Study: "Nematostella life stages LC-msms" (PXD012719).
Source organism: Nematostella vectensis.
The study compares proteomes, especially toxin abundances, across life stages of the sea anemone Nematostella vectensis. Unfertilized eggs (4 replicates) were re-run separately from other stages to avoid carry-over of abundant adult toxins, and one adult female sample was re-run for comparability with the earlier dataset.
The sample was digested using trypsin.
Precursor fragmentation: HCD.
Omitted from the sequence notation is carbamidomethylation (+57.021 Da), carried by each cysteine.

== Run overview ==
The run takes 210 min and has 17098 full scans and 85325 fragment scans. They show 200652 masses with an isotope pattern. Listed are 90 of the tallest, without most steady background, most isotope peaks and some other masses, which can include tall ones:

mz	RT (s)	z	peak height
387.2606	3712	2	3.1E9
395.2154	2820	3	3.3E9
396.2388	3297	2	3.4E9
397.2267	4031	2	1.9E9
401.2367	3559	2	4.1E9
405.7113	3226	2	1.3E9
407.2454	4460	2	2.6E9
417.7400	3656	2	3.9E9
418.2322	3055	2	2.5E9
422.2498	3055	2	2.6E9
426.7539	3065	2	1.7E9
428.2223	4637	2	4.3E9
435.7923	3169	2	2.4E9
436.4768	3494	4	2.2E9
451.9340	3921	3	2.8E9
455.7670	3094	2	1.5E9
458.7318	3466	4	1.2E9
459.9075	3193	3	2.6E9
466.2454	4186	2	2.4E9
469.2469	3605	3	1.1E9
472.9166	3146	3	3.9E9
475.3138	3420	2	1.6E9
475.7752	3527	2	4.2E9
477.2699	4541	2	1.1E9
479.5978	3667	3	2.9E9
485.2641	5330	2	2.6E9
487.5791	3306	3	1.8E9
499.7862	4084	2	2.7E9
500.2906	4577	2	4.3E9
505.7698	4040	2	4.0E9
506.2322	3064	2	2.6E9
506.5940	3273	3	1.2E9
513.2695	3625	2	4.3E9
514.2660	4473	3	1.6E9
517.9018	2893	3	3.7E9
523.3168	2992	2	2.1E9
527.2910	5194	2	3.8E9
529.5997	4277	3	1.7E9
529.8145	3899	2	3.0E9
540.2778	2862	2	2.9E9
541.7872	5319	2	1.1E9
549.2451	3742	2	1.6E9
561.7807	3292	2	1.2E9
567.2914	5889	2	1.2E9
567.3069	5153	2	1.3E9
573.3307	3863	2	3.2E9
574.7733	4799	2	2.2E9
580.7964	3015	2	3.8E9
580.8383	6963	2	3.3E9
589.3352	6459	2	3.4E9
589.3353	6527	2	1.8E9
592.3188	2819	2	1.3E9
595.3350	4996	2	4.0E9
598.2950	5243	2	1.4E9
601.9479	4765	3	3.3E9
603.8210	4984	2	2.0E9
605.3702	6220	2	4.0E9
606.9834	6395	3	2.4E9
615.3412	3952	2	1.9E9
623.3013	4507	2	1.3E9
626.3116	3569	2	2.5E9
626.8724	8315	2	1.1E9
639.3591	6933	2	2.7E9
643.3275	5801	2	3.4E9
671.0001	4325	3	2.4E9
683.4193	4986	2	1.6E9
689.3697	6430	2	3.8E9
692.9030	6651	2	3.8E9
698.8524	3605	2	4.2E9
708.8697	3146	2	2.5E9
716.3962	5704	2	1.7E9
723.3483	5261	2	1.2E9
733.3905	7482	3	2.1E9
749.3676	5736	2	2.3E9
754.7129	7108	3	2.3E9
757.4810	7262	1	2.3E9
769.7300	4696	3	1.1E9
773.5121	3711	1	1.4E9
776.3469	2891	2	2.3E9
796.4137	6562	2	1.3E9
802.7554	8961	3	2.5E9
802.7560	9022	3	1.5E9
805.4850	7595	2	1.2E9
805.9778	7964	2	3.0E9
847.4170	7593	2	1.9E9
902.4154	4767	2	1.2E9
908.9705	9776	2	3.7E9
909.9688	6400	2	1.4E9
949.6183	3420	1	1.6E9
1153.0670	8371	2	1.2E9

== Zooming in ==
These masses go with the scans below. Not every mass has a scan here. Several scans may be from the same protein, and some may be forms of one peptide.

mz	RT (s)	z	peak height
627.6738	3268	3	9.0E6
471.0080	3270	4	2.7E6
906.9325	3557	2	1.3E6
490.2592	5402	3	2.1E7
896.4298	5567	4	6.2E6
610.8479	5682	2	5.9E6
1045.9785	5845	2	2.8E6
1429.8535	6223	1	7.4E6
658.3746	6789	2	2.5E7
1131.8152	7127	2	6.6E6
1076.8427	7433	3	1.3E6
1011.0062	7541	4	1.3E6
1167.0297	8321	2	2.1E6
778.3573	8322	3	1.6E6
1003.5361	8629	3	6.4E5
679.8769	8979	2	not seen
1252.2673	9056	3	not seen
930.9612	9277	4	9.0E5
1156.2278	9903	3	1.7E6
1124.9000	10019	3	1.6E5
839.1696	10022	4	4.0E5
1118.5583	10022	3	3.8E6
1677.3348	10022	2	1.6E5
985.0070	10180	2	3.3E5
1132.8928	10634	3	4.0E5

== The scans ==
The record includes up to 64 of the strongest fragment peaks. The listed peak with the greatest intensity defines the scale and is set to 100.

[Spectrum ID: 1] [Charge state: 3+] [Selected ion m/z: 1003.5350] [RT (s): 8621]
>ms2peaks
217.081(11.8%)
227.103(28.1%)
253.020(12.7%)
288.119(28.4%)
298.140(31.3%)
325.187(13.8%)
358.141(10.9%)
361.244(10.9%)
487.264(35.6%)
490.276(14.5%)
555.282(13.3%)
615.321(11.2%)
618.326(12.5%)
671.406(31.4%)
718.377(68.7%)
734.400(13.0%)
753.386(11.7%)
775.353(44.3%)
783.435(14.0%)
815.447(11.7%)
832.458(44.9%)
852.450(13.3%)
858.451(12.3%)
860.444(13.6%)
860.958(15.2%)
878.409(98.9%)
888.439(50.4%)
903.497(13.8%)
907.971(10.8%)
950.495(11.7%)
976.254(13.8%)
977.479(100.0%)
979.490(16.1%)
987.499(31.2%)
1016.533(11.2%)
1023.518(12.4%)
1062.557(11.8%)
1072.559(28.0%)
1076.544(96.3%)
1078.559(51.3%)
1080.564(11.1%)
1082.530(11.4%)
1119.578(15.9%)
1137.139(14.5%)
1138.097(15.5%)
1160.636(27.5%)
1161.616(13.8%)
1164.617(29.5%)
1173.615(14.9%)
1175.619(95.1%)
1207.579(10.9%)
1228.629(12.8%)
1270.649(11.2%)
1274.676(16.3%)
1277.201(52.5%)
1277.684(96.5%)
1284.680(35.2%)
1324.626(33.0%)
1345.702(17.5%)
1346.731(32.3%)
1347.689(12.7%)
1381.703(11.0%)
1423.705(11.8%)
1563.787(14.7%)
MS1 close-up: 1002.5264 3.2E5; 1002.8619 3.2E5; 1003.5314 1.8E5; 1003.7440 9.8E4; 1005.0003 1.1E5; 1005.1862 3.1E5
Match: LTQFQTLASGLGAGVSEAVVVVCPMETIK via the M+3 peak - probable
Peak assignments:
m/z 288.119: internal SEA
m/z 325.187: b3-H2O
m/z 358.141: internal PME
m/z 361.244: y3
m/z 618.326: b5
m/z 718.377: y6
m/z 832.458: b7
m/z 878.409: y7
m/z 903.497: b8
m/z 977.479: y8
m/z 1076.544: y9
m/z 1078.559: y22-H2O++
m/z 1160.636: b11
m/z 1175.619: y10
m/z 1274.676: y11
m/z 1345.702: b14

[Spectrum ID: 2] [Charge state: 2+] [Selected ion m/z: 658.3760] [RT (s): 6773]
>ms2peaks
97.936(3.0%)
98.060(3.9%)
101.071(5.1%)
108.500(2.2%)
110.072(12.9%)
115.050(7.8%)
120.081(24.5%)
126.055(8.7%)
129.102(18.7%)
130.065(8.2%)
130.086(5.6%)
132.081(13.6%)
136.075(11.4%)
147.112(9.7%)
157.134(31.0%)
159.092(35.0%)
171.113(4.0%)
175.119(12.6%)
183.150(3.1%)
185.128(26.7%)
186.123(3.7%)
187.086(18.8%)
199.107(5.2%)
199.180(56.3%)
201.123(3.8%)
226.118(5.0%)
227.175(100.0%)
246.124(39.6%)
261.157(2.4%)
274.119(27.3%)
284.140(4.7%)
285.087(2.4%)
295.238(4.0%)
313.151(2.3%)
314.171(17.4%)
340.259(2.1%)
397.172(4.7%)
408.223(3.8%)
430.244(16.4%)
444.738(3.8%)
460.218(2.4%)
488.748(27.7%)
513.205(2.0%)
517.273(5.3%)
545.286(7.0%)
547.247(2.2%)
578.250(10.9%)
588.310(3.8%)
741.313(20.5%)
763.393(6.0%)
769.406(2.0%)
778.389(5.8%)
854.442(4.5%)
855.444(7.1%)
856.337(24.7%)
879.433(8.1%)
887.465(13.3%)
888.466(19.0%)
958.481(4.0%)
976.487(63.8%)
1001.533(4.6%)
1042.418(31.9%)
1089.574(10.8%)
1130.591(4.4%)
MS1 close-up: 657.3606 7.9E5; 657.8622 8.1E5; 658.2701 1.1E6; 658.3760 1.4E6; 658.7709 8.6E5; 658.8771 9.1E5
Match: ILIPTNFSPWK - confident
Peak assignments:
m/z 120.081: immonium F
m/z 129.102: y1-H2O
m/z 130.086: y1-NH3
m/z 147.112: y1
m/z 159.092: immonium W
m/z 171.113: internal PT-CO
m/z 199.107: internal PT
m/z 199.180: a2
m/z 227.175: b2
m/z 284.140: internal PW
m/z 313.151: internal PTN
m/z 340.259: b3
m/z 430.244: y3
m/z 460.218: internal PTNF
m/z 488.748: y8++
m/z 517.273: y4
m/z 545.286: y9++
m/z 547.247: internal PTNFS
m/z 778.389: y6
m/z 879.433: y7
m/z 958.481: y8-H2O
m/z 976.487: y8
m/z 1089.574: y9
Another precursor seems to contribute: SWWDYGCWR/2 at m/z 658.27, with y1 175.119, b2 274.119, y4 578.250, y5 741.313, y6 856.337, y7 1042.418

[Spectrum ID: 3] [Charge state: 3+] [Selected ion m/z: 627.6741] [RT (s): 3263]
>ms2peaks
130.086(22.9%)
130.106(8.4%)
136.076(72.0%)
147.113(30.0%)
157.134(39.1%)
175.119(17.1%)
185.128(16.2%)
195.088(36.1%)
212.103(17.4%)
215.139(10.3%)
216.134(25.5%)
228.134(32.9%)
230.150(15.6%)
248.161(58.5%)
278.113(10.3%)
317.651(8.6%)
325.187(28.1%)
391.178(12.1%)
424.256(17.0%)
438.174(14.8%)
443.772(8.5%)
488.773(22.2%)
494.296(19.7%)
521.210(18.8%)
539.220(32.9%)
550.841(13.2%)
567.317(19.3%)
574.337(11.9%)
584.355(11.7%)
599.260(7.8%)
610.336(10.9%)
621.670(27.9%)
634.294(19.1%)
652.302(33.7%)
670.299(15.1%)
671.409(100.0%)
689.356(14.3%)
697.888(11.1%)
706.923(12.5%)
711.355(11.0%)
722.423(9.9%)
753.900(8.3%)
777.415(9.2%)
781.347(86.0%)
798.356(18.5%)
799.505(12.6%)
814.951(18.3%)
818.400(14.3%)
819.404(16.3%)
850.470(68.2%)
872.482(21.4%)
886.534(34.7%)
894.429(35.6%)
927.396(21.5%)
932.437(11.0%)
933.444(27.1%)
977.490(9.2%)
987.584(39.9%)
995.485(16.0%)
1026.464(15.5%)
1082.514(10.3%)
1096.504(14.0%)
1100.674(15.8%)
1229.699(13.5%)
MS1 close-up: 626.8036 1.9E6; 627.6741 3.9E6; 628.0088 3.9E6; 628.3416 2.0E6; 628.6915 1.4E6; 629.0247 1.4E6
Match: HGQDTIELTSKPNLVTK - confident
Peak assignments:
m/z 130.086: y1-NH3
m/z 147.113: y1
m/z 195.088: b2
m/z 212.103: internal PN
m/z 215.139: internal TI
m/z 216.134: internal SK
m/z 228.134: internal NL
m/z 230.150: y2-H2O
m/z 248.161: y2
m/z 317.651: b6-H2O++
m/z 325.187: internal PNL
m/z 391.178: b7++
m/z 424.256: internal PNLV
m/z 438.174: b4
m/z 443.772: y8++
m/z 494.296: y9++
m/z 521.210: b5-H2O
m/z 539.220: b5
m/z 550.841: y10++
m/z 621.670: parent-H2O+++
m/z 634.294: b6-H2O
m/z 652.302: b6
m/z 671.409: y6
m/z 711.355: b13++
m/z 722.423: y13++
m/z 781.347: b7
m/z 799.505: y7
m/z 872.482: y16++
m/z 886.534: y8
m/z 894.429: b8
m/z 987.584: y9
m/z 995.485: b9
m/z 1082.514: b10
m/z 1100.674: y10
m/z 1229.699: y11

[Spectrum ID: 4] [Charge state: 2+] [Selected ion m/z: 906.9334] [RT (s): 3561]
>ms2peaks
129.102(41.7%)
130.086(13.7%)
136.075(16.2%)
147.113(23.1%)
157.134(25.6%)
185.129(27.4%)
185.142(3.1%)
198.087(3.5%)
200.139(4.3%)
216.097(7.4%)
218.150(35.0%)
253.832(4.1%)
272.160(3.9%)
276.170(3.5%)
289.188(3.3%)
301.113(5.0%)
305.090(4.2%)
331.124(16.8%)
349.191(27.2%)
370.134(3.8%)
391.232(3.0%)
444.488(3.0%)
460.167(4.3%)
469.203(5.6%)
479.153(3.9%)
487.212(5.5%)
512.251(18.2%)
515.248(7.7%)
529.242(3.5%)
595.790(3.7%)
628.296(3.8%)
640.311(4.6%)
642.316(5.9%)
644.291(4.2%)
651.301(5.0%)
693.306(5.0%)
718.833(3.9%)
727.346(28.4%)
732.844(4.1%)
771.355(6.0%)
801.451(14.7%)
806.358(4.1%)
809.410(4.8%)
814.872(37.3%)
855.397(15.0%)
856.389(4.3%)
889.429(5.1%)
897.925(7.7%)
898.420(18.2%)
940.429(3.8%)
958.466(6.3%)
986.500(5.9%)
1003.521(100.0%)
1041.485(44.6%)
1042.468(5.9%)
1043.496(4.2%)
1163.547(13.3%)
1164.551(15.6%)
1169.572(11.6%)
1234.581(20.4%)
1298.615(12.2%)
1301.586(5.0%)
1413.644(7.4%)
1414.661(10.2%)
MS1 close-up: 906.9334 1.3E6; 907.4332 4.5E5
Match: ALSQDEKWQSQYMAK - confident
Peak assignments:
m/z 129.102: y1-H2O
m/z 130.086: y1-NH3
m/z 136.075: immonium Y
m/z 147.113: y1
m/z 157.134: a2
m/z 185.129: b2
m/z 198.087: internal SQ-H2O
m/z 200.139: y2-H2O
m/z 216.097: internal SQ
m/z 218.150: y2
m/z 272.160: b3
m/z 331.124: internal SQD
m/z 349.191: y3
m/z 460.167: internal SQDE
m/z 512.251: y4
m/z 515.248: b5
m/z 640.311: y5
m/z 642.316: b11-H2O++
m/z 644.291: b6
m/z 651.301: b11++
m/z 727.346: y6
m/z 732.844: b12++
m/z 771.355: y12++
m/z 806.358: y13-NH3++
m/z 814.872: y13++
m/z 855.397: y7
m/z 897.925: parent-H2O++
m/z 898.420: parent-NH3++
m/z 958.466: b8
m/z 1041.485: y8
m/z 1169.572: y9
m/z 1298.615: y10
m/z 1413.644: y11

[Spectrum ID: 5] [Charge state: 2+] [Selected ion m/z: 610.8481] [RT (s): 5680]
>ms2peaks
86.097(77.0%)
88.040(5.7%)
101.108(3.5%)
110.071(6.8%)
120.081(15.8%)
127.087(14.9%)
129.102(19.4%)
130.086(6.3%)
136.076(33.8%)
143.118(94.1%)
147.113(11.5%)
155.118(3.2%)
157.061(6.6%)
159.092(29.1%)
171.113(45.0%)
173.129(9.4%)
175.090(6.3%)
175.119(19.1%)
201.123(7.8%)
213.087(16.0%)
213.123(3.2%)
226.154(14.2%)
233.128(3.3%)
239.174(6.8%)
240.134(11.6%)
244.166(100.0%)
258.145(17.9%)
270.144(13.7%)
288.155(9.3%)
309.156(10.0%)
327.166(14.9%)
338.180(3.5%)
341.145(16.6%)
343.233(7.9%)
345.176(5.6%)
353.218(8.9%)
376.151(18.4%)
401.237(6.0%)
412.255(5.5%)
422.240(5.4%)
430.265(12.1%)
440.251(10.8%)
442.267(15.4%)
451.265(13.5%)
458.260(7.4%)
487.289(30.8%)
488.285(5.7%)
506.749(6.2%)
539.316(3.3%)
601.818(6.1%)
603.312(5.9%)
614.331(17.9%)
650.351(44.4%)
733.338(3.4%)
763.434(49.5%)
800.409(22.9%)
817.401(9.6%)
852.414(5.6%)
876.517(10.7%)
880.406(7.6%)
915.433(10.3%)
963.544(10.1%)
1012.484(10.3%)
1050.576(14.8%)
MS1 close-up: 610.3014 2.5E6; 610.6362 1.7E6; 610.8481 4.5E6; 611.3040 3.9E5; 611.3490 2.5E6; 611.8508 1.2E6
Match: GLSSLLYGSVPK - confident
Peak assignments:
m/z 86.097: immonium L/I
m/z 101.108: immonium K
m/z 129.102: y1-H2O
m/z 130.086: y1-NH3
m/z 136.076: immonium Y
m/z 143.118: a2
m/z 147.113: y1
m/z 171.113: b2
m/z 173.129: internal LS-CO
m/z 201.123: internal LS
m/z 226.154: y2-H2O
m/z 240.134: b3-H2O
m/z 244.166: y2
m/z 258.145: b3
m/z 270.144: internal LSS-H2O
m/z 288.155: internal LSS
m/z 327.166: b4-H2O
m/z 343.233: y3
m/z 345.176: b4
m/z 401.237: internal LSSL
m/z 412.255: y4-H2O
m/z 430.265: y4
m/z 440.251: b5-H2O
m/z 458.260: b5
m/z 487.289: y5
m/z 650.351: y6
m/z 763.434: y7
m/z 876.517: y8
m/z 963.544: y9
m/z 1050.576: y10

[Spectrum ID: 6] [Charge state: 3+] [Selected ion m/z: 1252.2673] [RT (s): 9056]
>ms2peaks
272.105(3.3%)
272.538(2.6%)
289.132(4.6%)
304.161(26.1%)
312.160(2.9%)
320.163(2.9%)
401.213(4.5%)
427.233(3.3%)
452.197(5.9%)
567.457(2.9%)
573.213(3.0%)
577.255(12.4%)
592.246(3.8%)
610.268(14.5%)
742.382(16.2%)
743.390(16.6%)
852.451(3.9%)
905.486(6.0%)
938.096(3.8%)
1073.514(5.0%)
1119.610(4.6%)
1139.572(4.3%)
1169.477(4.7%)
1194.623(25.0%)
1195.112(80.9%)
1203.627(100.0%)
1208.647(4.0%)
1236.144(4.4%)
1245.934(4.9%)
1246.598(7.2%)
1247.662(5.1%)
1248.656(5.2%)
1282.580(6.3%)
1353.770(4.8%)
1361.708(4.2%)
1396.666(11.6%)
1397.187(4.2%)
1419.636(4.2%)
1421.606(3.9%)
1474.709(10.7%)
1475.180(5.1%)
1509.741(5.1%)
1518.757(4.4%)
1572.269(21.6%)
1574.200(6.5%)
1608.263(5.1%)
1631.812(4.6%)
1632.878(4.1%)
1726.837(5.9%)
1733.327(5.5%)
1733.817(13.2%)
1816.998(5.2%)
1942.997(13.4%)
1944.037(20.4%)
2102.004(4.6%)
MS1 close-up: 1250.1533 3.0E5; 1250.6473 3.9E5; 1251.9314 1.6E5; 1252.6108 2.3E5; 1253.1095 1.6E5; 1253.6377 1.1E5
Match: CKYSAPVGVWMSEIGTLN[+0.9840]QVIHLWQYDSADER via the M+1 peak - likely; CKYSAPVGVWMSEIGTLNQ[+0.9840]VIHLWQYDSADER via the M+1 peak - unlikely
Peak assignments for the first candidate:
m/z 272.105: b2-NH3
m/z 289.132: b2
m/z 304.161: y2
m/z 452.197: b3
m/z 577.255: y5
m/z 592.246: b5-H2O
m/z 610.268: b5
m/z 1073.514: y18++
m/z 1169.477: y9
m/z 1245.934: parent-H2O+++
m/z 1282.580: y10
m/z 1396.666: y23++
m/z 1419.636: y11
m/z 1474.709: y25++
m/z 1608.263: y28++
m/z 1631.812: y13
m/z 1733.327: y30++
m/z 1733.817: y30++ M+1

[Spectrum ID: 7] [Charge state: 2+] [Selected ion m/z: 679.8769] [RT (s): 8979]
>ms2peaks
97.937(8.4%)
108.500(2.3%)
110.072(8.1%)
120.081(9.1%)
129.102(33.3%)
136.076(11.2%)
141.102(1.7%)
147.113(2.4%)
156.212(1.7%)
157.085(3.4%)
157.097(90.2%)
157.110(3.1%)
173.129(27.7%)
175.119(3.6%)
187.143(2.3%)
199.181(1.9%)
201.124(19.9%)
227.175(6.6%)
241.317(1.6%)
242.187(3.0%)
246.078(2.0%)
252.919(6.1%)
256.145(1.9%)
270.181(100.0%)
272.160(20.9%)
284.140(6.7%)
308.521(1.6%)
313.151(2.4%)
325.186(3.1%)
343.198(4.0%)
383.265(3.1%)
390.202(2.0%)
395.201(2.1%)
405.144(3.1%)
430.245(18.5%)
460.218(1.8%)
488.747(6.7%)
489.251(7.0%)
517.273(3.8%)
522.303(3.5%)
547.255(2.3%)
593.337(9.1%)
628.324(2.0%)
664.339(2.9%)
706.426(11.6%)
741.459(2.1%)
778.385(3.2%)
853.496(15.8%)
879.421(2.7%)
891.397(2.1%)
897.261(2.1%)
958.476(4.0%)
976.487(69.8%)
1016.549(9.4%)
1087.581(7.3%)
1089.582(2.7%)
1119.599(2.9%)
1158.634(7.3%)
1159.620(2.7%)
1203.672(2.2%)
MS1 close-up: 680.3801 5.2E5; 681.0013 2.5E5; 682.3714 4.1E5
Against scan 2, this peptide measures about 43.00 Da heavier. Recurring here: scan 2's y1, y3, y4, y6, y8, y8++ and y9. Shifted by that mass: scan 2's b2 to 270.181, b3 to 383.265.
Match: [+43.0058]-ILIPTNFSPWK - probable
Peak assignments:
m/z 120.081: immonium F
m/z 129.102: a1
m/z 147.113: y1
m/z 157.097: b1
m/z 199.181: internal LI-CO
m/z 227.175: internal LI
m/z 242.187: a2
m/z 256.145: internal PW-CO
m/z 270.181: b2
m/z 284.140: internal PW
m/z 313.151: internal PTN
m/z 383.265: b3
m/z 430.245: y3
m/z 460.218: internal PTNF
m/z 488.747: y8++
m/z 489.251: y8++ M+1
m/z 517.273: y4
m/z 664.339: y5
m/z 778.385: y6
m/z 958.476: y8-H2O
m/z 976.487: y8
m/z 1089.582: y9

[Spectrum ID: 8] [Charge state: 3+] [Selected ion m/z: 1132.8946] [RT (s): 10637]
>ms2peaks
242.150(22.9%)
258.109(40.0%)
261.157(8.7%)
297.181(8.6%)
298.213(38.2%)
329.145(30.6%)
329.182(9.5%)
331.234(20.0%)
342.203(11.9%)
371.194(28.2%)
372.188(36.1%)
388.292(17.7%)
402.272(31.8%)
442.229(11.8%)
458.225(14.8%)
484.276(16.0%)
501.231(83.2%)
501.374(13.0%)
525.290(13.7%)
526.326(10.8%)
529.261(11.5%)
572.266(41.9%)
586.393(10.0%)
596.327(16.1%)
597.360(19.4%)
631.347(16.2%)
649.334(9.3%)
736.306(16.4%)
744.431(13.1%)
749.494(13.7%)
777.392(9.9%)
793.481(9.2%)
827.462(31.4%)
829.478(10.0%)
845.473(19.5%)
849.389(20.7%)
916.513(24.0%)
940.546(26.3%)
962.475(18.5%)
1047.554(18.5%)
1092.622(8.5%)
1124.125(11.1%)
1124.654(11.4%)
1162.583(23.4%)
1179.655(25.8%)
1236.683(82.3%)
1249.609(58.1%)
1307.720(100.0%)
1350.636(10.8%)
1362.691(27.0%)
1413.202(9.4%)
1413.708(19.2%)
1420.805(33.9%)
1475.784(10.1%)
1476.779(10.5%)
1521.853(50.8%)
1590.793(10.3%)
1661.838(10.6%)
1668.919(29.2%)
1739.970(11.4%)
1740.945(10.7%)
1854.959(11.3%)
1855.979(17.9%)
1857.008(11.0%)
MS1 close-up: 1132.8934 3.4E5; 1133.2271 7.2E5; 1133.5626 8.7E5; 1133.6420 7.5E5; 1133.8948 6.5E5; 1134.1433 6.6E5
Match: [+43.0058]-SLQEAPLFYQGATQSAADLLSDMSNEALAIAK - possible
Peak assignments:
m/z 258.109: internal AAD
m/z 298.213: internal LAI
m/z 329.145: internal QEA
m/z 331.234: y3
m/z 342.203: internal DLL
m/z 371.194: internal LQE
m/z 372.188: b3
m/z 402.272: y4
m/z 442.229: internal LQEA
m/z 501.231: b4
m/z 572.266: b5
m/z 586.393: y6
m/z 649.334: internal PLFYQ
m/z 829.478: y8
m/z 916.513: y9
m/z 1047.554: y10
m/z 1162.583: y11
m/z 1249.609: y12
m/z 1362.691: y13
m/z 1413.202: y27++
m/z 1413.708: y27++ M+1
m/z 1475.784: y14
m/z 1476.779: y14 M+1
m/z 1590.793: y15
m/z 1661.838: y16

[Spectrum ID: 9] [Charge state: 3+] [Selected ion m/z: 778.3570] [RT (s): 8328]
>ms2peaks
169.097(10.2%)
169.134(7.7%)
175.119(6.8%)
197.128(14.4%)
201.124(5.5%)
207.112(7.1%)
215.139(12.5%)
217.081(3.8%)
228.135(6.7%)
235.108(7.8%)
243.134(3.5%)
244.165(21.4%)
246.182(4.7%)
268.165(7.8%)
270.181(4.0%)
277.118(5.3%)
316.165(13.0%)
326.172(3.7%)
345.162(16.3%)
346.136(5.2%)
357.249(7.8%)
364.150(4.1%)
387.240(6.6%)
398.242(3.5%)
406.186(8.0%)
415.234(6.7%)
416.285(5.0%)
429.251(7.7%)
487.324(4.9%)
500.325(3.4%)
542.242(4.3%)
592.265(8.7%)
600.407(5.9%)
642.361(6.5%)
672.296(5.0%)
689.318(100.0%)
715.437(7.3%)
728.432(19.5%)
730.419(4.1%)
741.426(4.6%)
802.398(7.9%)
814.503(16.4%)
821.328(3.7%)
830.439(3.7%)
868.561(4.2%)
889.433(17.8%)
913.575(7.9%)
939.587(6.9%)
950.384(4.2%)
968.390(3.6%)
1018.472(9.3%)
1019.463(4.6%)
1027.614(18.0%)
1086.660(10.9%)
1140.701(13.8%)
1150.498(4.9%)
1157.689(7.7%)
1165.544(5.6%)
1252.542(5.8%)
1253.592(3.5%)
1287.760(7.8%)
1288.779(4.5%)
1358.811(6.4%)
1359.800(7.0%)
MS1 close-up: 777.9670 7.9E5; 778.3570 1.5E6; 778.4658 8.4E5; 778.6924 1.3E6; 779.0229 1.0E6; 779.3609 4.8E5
Match: EITDTCTFLSFESLPWACR - confident
Peak assignments:
m/z 175.119: y1
m/z 215.139: a2
m/z 243.134: b2
m/z 326.172: b3-H2O
m/z 345.162: y5++
m/z 364.150: internal SFE
m/z 406.186: y3
m/z 542.242: b5-H2O
m/z 592.265: y4
m/z 672.296: y5-NH3
m/z 689.318: y5
m/z 802.398: y6
m/z 821.328: b7
m/z 889.433: y7
m/z 950.384: b8-H2O
m/z 968.390: b8
m/z 1018.472: y8
m/z 1150.498: b10-H2O
m/z 1165.544: y9

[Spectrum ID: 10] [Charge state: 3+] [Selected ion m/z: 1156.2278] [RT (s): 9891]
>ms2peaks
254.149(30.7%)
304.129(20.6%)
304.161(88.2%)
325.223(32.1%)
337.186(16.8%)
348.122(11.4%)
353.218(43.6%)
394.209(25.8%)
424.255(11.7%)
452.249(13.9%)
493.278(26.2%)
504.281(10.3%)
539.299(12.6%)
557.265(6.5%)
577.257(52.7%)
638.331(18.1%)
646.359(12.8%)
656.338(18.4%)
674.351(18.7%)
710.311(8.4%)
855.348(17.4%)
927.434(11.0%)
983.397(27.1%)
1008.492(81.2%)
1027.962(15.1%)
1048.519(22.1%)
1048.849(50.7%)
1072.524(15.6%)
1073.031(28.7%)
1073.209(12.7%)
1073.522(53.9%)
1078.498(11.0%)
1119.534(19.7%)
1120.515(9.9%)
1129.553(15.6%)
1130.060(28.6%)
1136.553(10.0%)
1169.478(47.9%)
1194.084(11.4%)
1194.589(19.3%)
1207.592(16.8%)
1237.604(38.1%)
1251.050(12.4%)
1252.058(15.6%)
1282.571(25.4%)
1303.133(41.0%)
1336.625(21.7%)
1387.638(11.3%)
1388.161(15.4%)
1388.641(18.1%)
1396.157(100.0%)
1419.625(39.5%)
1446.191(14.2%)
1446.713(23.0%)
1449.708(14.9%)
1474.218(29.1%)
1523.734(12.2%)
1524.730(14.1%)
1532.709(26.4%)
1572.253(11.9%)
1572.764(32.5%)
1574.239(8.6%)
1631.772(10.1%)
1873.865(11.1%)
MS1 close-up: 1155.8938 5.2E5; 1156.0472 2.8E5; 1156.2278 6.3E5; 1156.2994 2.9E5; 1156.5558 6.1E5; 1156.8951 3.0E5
Match: YSAPVGVWMSEIGTLNQVIHLWQYDSADER via the M+2 peak - confident
Peak assignments:
m/z 254.149: internal PVG
m/z 304.129: b3-H2O
m/z 304.161: y2
m/z 348.122: internal MSE
m/z 353.218: internal PVGV
m/z 539.299: internal PVGVW
m/z 557.265: b6-H2O
m/z 577.257: y5
m/z 646.359: a7
m/z 656.338: b7-H2O
m/z 674.351: b7
m/z 710.311: y11++
m/z 855.348: y7
m/z 983.397: y8
m/z 1073.031: y18++
m/z 1078.498: b10
m/z 1129.553: y19++
m/z 1130.060: y19++ M+1
m/z 1169.478: y9
m/z 1194.084: y20++
m/z 1194.589: y20++ M+1
m/z 1237.604: y21++
m/z 1282.571: y10
m/z 1303.133: y22++
m/z 1387.638: y23-NH3++
m/z 1396.157: y23++
m/z 1419.625: y11
m/z 1474.218: y25++
m/z 1523.734: b27++
m/z 1532.709: y12
m/z 1572.253: y27++
m/z 1572.764: b28-NH3++
m/z 1631.772: y13
m/z 1873.865: y15

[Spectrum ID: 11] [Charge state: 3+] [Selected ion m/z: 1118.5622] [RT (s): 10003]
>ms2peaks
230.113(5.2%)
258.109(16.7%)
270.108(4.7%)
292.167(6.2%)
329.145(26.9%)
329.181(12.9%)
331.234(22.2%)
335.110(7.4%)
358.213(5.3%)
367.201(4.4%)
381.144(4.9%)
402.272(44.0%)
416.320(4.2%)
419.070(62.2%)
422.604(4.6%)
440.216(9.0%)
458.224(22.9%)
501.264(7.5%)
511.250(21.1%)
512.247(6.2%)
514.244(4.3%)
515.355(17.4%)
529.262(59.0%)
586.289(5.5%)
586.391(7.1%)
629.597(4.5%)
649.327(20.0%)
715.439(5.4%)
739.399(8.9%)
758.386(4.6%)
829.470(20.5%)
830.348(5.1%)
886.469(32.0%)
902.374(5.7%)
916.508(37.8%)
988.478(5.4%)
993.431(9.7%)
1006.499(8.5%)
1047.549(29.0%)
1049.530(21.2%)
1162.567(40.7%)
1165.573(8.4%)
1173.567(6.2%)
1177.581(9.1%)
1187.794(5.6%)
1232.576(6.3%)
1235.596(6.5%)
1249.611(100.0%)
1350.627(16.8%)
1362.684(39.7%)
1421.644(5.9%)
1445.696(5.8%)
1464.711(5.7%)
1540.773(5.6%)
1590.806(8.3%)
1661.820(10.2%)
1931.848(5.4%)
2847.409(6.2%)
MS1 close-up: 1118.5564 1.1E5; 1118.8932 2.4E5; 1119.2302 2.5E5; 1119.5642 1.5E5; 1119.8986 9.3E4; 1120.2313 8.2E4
Match: SLQEAPLFYQGATQSAADLLSDMSNEALAIAK - confident
Peak assignments:
m/z 230.113: internal TQ
m/z 258.109: internal QE
m/z 329.145: internal QEA
m/z 329.181: b3
m/z 331.234: y3
m/z 358.213: internal PLF
m/z 402.272: y4
m/z 440.216: b4-H2O
m/z 458.224: b4
m/z 501.264: a5
m/z 511.250: b5-H2O
m/z 515.355: y5
m/z 529.262: b5
m/z 586.391: y6
m/z 715.439: y7
m/z 739.399: b7
m/z 829.470: y8
m/z 886.469: b8
m/z 916.508: y9
m/z 1047.549: y10
m/z 1049.530: b9
m/z 1162.567: y11
m/z 1177.581: b10
m/z 1232.576: y12-NH3
m/z 1249.611: y12
m/z 1362.684: y13
m/z 1590.806: y15
m/z 1661.820: y16

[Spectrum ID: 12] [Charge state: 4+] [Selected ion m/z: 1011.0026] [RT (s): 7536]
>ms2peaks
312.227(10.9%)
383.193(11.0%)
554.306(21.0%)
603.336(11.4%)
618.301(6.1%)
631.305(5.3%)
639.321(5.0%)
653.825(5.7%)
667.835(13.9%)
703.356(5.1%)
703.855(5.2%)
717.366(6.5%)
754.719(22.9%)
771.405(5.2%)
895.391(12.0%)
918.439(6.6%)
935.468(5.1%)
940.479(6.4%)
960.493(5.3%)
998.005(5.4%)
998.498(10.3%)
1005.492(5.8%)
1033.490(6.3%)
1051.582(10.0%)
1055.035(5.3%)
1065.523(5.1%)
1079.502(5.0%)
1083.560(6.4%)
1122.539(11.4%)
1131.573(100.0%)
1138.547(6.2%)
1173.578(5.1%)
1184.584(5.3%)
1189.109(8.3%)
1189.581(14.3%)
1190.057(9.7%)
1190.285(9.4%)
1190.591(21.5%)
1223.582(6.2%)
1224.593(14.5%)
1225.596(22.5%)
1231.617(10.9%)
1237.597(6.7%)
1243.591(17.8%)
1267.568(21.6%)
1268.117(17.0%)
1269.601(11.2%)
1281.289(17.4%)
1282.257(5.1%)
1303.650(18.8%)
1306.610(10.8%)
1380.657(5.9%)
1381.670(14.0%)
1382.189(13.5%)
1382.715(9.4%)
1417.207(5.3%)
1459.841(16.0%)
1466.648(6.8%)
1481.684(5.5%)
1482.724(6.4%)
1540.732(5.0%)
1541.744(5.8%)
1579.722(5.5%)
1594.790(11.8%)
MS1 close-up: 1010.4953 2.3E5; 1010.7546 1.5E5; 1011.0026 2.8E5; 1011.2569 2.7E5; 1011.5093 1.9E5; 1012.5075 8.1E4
Match: VVICGGGNGAHALAGVASADPGIDVSVLTLYADEADRWNK via the M+2 peak - confident
Peak assignments:
m/z 312.227: b3
m/z 383.193: internal DPGI
m/z 603.336: y4
m/z 639.321: b14++
m/z 667.835: b15++
m/z 703.356: y18+++
m/z 717.366: b16++
m/z 754.719: y20+++
m/z 771.405: y6-H2O
m/z 918.439: y7
m/z 940.479: y16++
m/z 998.005: y17++
m/z 998.498: y17++ M+1
m/z 1033.490: y8
m/z 1131.573: y20++
m/z 1173.578: b26++
m/z 1189.109: y21++
m/z 1189.581: b13-NH3
m/z 1190.591: b13-NH3 M+1
m/z 1224.593: y22++
m/z 1267.568: y10
m/z 1268.117: y23++
m/z 1303.650: y24++
m/z 1380.657: y11
m/z 1381.670: y26++
m/z 1417.207: y27++
m/z 1481.684: y12
m/z 1594.790: y13

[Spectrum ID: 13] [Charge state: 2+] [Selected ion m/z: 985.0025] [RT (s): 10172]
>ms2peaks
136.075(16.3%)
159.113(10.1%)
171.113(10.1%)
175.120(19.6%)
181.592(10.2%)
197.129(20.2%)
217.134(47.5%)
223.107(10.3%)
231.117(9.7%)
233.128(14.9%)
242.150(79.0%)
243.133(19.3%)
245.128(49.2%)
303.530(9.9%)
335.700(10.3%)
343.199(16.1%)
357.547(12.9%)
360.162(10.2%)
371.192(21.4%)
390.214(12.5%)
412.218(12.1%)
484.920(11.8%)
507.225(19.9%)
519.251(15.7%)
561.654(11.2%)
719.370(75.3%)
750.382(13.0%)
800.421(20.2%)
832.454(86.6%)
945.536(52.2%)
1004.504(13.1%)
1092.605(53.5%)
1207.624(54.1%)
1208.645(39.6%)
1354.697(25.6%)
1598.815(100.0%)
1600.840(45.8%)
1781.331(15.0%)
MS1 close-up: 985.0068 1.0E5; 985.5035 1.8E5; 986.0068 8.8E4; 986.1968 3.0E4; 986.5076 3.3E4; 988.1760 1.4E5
Match: AGLEPFFDFIISIENTR - confident
Peak assignments:
m/z 171.113: internal GL
m/z 175.120: y1
m/z 217.134: internal PF-CO
m/z 242.150: b3
m/z 243.133: internal LE
m/z 245.128: internal PF
m/z 343.199: a4
m/z 371.192: b4
m/z 390.214: y3
m/z 507.225: internal PFFD
m/z 519.251: y4
m/z 719.370: y6
m/z 832.454: y7
m/z 945.536: y8
m/z 1092.605: y9
m/z 1207.624: y10
m/z 1354.697: y11
m/z 1598.815: y13

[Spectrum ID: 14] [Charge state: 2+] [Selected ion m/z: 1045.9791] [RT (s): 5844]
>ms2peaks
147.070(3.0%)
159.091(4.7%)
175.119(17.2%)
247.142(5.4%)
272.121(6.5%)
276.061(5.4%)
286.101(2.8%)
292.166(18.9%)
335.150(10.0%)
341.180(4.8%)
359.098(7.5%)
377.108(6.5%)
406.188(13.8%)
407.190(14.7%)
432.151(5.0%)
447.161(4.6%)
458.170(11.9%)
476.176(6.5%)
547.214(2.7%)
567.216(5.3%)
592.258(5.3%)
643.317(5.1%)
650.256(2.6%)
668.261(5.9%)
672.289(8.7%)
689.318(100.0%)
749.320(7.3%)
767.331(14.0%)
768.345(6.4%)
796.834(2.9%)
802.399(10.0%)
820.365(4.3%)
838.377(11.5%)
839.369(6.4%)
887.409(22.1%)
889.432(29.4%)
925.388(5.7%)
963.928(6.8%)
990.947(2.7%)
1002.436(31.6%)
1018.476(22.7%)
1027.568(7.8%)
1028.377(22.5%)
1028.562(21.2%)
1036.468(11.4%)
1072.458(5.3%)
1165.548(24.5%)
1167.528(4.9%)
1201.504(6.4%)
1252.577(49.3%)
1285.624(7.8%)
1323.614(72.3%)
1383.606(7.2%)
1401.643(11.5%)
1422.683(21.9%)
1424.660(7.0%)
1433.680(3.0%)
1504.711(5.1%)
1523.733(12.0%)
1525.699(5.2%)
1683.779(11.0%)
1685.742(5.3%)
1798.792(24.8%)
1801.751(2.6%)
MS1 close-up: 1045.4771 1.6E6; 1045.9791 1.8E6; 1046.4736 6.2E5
Relative to scan 9, this peptide measures about 242.11 Da lighter. The peaks in common include that scan's y1, y3, y4, y5, y6, y7, y8 and y9.
Match: TDTCTFLSFESLPWACR - probable
Peak assignments:
m/z 159.091: immonium W
m/z 175.119: y1
m/z 335.150: y2
m/z 406.188: y3
m/z 592.258: y4
m/z 672.289: y5-NH3
m/z 689.318: y5
m/z 802.399: y6
m/z 839.369: b7
m/z 887.409: y14++
m/z 889.432: y7
m/z 1018.476: y8
m/z 1165.548: y9
m/z 1252.577: y10
m/z 1685.742: b14

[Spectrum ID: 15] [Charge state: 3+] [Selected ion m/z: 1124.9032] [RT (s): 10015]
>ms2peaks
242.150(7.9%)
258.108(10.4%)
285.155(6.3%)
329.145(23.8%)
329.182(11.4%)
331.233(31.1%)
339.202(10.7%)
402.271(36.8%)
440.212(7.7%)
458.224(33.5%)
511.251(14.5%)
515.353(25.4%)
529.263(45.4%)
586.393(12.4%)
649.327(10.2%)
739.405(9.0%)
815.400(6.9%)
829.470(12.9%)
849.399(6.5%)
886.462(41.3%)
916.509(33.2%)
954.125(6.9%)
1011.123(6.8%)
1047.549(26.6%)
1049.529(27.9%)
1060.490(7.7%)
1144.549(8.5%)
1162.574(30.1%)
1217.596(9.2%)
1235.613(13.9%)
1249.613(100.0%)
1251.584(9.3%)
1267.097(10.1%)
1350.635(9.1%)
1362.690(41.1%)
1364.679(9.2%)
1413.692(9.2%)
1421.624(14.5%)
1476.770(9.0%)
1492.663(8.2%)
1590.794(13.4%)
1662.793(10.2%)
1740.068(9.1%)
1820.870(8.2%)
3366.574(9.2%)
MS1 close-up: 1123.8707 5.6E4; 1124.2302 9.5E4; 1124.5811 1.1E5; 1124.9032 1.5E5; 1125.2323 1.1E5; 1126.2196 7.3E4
Match: SLQEAP[+15.9949]LFYQGATQSAADLLSDMSNEALAIAK via the M+3 peak - probable
Peak assignments:
m/z 242.150: internal LQ
m/z 258.108: internal QE
m/z 329.145: internal QEA
m/z 329.182: b3
m/z 331.233: y3
m/z 402.271: y4
m/z 440.212: b4-H2O
m/z 458.224: b4
m/z 511.251: b5-H2O
m/z 515.353: y5
m/z 529.263: b5
m/z 586.393: y6
m/z 829.470: y8
m/z 916.509: y9
m/z 1047.549: y10
m/z 1162.574: y11
m/z 1249.613: y12
m/z 1362.690: y13
m/z 1364.679: y26++
m/z 1590.794: y15

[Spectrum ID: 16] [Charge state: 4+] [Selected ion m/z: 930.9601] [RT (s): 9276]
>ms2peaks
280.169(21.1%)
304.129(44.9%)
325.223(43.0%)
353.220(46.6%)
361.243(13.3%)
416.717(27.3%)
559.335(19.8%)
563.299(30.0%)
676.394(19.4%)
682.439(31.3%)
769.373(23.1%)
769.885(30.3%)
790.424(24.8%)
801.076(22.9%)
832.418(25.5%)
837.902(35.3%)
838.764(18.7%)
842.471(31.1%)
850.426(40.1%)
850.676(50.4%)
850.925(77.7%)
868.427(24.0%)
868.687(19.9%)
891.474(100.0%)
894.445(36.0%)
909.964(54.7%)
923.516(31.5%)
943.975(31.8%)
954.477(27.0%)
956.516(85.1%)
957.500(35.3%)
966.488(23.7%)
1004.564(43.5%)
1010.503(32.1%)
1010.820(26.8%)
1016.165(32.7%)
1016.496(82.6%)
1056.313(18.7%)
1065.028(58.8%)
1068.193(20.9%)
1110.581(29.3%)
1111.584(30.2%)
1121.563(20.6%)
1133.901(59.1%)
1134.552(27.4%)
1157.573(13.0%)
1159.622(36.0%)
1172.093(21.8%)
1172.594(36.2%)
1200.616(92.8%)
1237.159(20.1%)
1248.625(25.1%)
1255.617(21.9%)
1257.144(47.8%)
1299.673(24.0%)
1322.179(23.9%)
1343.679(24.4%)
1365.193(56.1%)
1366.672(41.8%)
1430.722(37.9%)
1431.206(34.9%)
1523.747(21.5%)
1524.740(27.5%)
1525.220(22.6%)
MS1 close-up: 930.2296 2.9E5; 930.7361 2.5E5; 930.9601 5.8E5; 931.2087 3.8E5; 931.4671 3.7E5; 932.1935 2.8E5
Match: YSAPVGVWMSEIGTLNQVIHLWQYDSADERVR via the M+1 peak - confident
Peak assignments:
m/z 280.169: y4++
m/z 304.129: b3-H2O
m/z 353.220: internal PVGV
m/z 416.717: y7++
m/z 559.335: y4
m/z 769.373: y12++
m/z 832.418: y7
m/z 837.902: y13++
m/z 850.426: y29++++
m/z 850.676: y29++++ M+1
m/z 850.925: y29++++ M+2
m/z 894.445: y14++
m/z 943.975: y15++
m/z 1016.165: y25+++
m/z 1016.496: y25+++ M+1
m/z 1065.028: y17++
m/z 1068.193: y27+++
m/z 1121.563: y18++
m/z 1172.093: y19++
m/z 1172.594: y19++ M+1
m/z 1200.616: y20++
m/z 1248.625: y21-NH3++
m/z 1257.144: y21++
m/z 1365.193: y23++
m/z 1430.722: y24++
m/z 1523.747: b27++

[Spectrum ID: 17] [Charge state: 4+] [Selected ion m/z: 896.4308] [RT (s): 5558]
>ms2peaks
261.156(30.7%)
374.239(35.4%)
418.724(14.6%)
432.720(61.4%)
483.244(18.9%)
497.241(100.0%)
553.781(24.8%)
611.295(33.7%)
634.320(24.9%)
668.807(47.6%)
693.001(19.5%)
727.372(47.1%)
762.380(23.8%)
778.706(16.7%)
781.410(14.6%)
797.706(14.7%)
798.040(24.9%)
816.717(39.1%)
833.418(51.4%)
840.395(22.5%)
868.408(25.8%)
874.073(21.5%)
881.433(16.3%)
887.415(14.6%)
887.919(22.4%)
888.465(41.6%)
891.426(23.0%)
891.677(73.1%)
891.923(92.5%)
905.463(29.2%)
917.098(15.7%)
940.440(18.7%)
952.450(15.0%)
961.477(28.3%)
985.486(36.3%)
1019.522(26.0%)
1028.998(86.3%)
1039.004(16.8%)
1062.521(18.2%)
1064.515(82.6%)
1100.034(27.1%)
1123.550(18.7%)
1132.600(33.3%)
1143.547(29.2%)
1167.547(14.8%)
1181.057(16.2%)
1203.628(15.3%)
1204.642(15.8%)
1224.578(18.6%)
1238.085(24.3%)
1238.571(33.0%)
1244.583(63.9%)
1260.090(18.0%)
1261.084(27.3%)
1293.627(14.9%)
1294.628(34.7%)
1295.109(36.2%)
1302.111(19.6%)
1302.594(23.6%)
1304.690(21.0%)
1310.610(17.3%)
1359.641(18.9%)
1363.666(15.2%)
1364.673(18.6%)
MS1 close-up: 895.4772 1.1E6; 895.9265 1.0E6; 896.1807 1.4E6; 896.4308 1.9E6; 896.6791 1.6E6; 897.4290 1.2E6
Match: no peptide assigned

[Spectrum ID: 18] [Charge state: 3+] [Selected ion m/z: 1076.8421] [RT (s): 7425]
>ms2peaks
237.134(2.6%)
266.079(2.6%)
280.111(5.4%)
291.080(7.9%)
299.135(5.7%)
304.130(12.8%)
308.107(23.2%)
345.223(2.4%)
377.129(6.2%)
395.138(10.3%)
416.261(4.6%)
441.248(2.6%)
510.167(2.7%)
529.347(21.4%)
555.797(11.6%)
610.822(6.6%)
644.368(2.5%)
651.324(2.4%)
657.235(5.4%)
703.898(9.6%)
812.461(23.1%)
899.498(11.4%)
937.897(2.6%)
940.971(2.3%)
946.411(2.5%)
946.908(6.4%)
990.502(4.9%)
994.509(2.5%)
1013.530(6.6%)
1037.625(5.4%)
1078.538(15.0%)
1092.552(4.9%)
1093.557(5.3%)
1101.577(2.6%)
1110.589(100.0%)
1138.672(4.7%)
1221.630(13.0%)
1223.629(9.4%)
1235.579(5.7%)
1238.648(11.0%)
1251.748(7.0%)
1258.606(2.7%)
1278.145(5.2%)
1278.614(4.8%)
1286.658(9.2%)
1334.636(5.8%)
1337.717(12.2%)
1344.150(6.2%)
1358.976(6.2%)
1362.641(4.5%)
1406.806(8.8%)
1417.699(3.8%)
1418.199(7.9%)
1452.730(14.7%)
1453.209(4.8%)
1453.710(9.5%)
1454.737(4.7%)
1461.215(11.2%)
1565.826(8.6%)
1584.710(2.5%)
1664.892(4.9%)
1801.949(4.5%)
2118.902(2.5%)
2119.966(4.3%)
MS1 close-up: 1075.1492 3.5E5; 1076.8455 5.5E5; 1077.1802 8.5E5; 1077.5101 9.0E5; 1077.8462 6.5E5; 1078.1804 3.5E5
Match: FCSFDGANENVWHVLDVQPNSPADIAGLR - confident
Peak assignments:
m/z 237.134: internal HV
m/z 280.111: a2
m/z 299.135: internal PNS
m/z 308.107: b2
m/z 345.223: y3
m/z 377.129: b3-H2O
m/z 395.138: b3
m/z 416.261: y4
m/z 441.248: y9-H2O++
m/z 510.167: internal CSFD
m/z 529.347: y5
m/z 555.797: y11++
m/z 610.822: y12-H2O++
m/z 644.368: y6
m/z 657.235: b5
m/z 812.461: y8
m/z 899.498: y9
m/z 937.897: b16-NH3++
m/z 946.411: b16++
m/z 994.509: y18++
m/z 1013.530: y10
m/z 1092.552: y20-NH3++
m/z 1093.557: y11-NH3
m/z 1110.589: y11
m/z 1221.630: y12-NH3
m/z 1238.648: y12
m/z 1278.145: y24-NH3++
m/z 1286.658: y24++
m/z 1337.717: y13
m/z 1344.150: y25++
m/z 1417.699: y26++
m/z 1418.199: y26++ M+1
m/z 1452.730: y14
m/z 1461.215: y27++
m/z 1565.826: y15
m/z 1664.892: y16
m/z 1801.949: y17
m/z 2118.902: b18

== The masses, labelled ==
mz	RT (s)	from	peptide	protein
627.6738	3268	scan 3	HGQDTIELTSKPNLVTK	Opine dehydrogenase domain-containing protein (A7RLH1)
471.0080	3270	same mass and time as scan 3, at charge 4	HGQDTIELTSKPNLVTK	Opine dehydrogenase domain-containing protein (A7RLH1)
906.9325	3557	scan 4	ALSQDEKWQSQYMAK	NIPSNAP domain-containing protein (A7S6D8)
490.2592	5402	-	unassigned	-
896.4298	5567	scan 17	unassigned	-
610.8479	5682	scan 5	GLSSLLYGSVPK	Citrate transport protein (A7SSE4)
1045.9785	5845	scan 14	TDTCTFLSFESLPWACR	Opine dehydrogenase domain-containing protein (A7RLH1)
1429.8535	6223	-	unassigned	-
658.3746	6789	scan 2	ILIPTNFSPWK	NIPSNAP domain-containing protein (A7S6D8)
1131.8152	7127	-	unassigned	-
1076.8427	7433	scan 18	FCSFDGANENVWHVLDVQPNSPADIAGLR	PDZ GRASP-type domain-containing protein (A7RGG6)
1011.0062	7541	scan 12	VVICGGGNGAHALAGVASADPGIDVSVLTLYADEADRWNK via the M+2 peak	Opine dehydrogenase domain-containing protein (A7RLH1)
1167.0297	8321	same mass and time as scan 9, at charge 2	EITDTCTFLSFESLPWACR	Opine dehydrogenase domain-containing protein (A7RLH1)
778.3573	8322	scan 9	EITDTCTFLSFESLPWACR	Opine dehydrogenase domain-containing protein (A7RLH1)
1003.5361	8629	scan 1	LTQFQTLASGLGAGVSEAVVVVCPMETIK via the M+3 peak	Citrate transport protein (A7SSE4)
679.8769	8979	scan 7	[+43.0058]-ILIPTNFSPWK	NIPSNAP domain-containing protein (A7S6D8)
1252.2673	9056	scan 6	CKYSAPVGVWMSEIGTLN[+0.9840]QVIHLWQYDSADER via the M+1 peak (uncertain)	NIPSNAP domain-containing protein (A7S6D8)
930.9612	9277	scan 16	YSAPVGVWMSEIGTLNQVIHLWQYDSADERVR via the M+1 peak	NIPSNAP domain-containing protein (A7S6D8)
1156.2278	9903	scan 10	YSAPVGVWMSEIGTLNQVIHLWQYDSADER via the M+2 peak	NIPSNAP domain-containing protein (A7S6D8)
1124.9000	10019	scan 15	SLQEAP[+15.9949]LFYQGATQSAADLLSDMSNEALAIAK via the M+3 peak	Opine dehydrogenase domain-containing protein (A7RLH1)
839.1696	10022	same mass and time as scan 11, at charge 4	SLQEAPLFYQGATQSAADLLSDMSNEALAIAK	Opine dehydrogenase domain-containing protein (A7RLH1)
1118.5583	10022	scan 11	SLQEAPLFYQGATQSAADLLSDMSNEALAIAK	Opine dehydrogenase domain-containing protein (A7RLH1)
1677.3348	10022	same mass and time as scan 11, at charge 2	SLQEAPLFYQGATQSAADLLSDMSNEALAIAK	Opine dehydrogenase domain-containing protein (A7RLH1)
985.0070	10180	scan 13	AGLEPFFDFIISIENTR	PDZ GRASP-type domain-containing protein (A7RGG6)
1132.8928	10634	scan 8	[+43.0058]-SLQEAPLFYQGATQSAADLLSDMSNEALAIAK (only a guess)	Opine dehydrogenase domain-containing protein (A7RLH1), if the peptide is right

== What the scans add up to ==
- Scans 1 and 5: 2 peptides of Citrate transport protein (NEMVEDRAFT_v1g237474, A7SSE4). These scans cover residues 101-112 and 134-162 of its 326 residues.
- Scans 2, 4, 6, 7, 10 and 16: 5 peptides of NIPSNAP domain-containing protein (NEMVEDRAFT_v1g186249, A7S6D8). These scans cover residues 97-111, 169-202 and 231-241 of its 241 residues.
- Scans 3, 9, 11, 12, 14 and 15: 5 peptides of Opine dehydrogenase domain-containing protein (NEMVEDRAFT_v1g179381, A7RLH1). These scans cover residues 7-46, 60-76, 134-152 and 232-263 of its 402 residues. Scan 8 may belong here too.
- Scans 13 and 18: 2 peptides of PDZ GRASP-type domain-containing protein (NEMVEDRAFT_v1g80798, A7RGG6). These scans cover residues 31-47 and 102-130 of its 205 residues.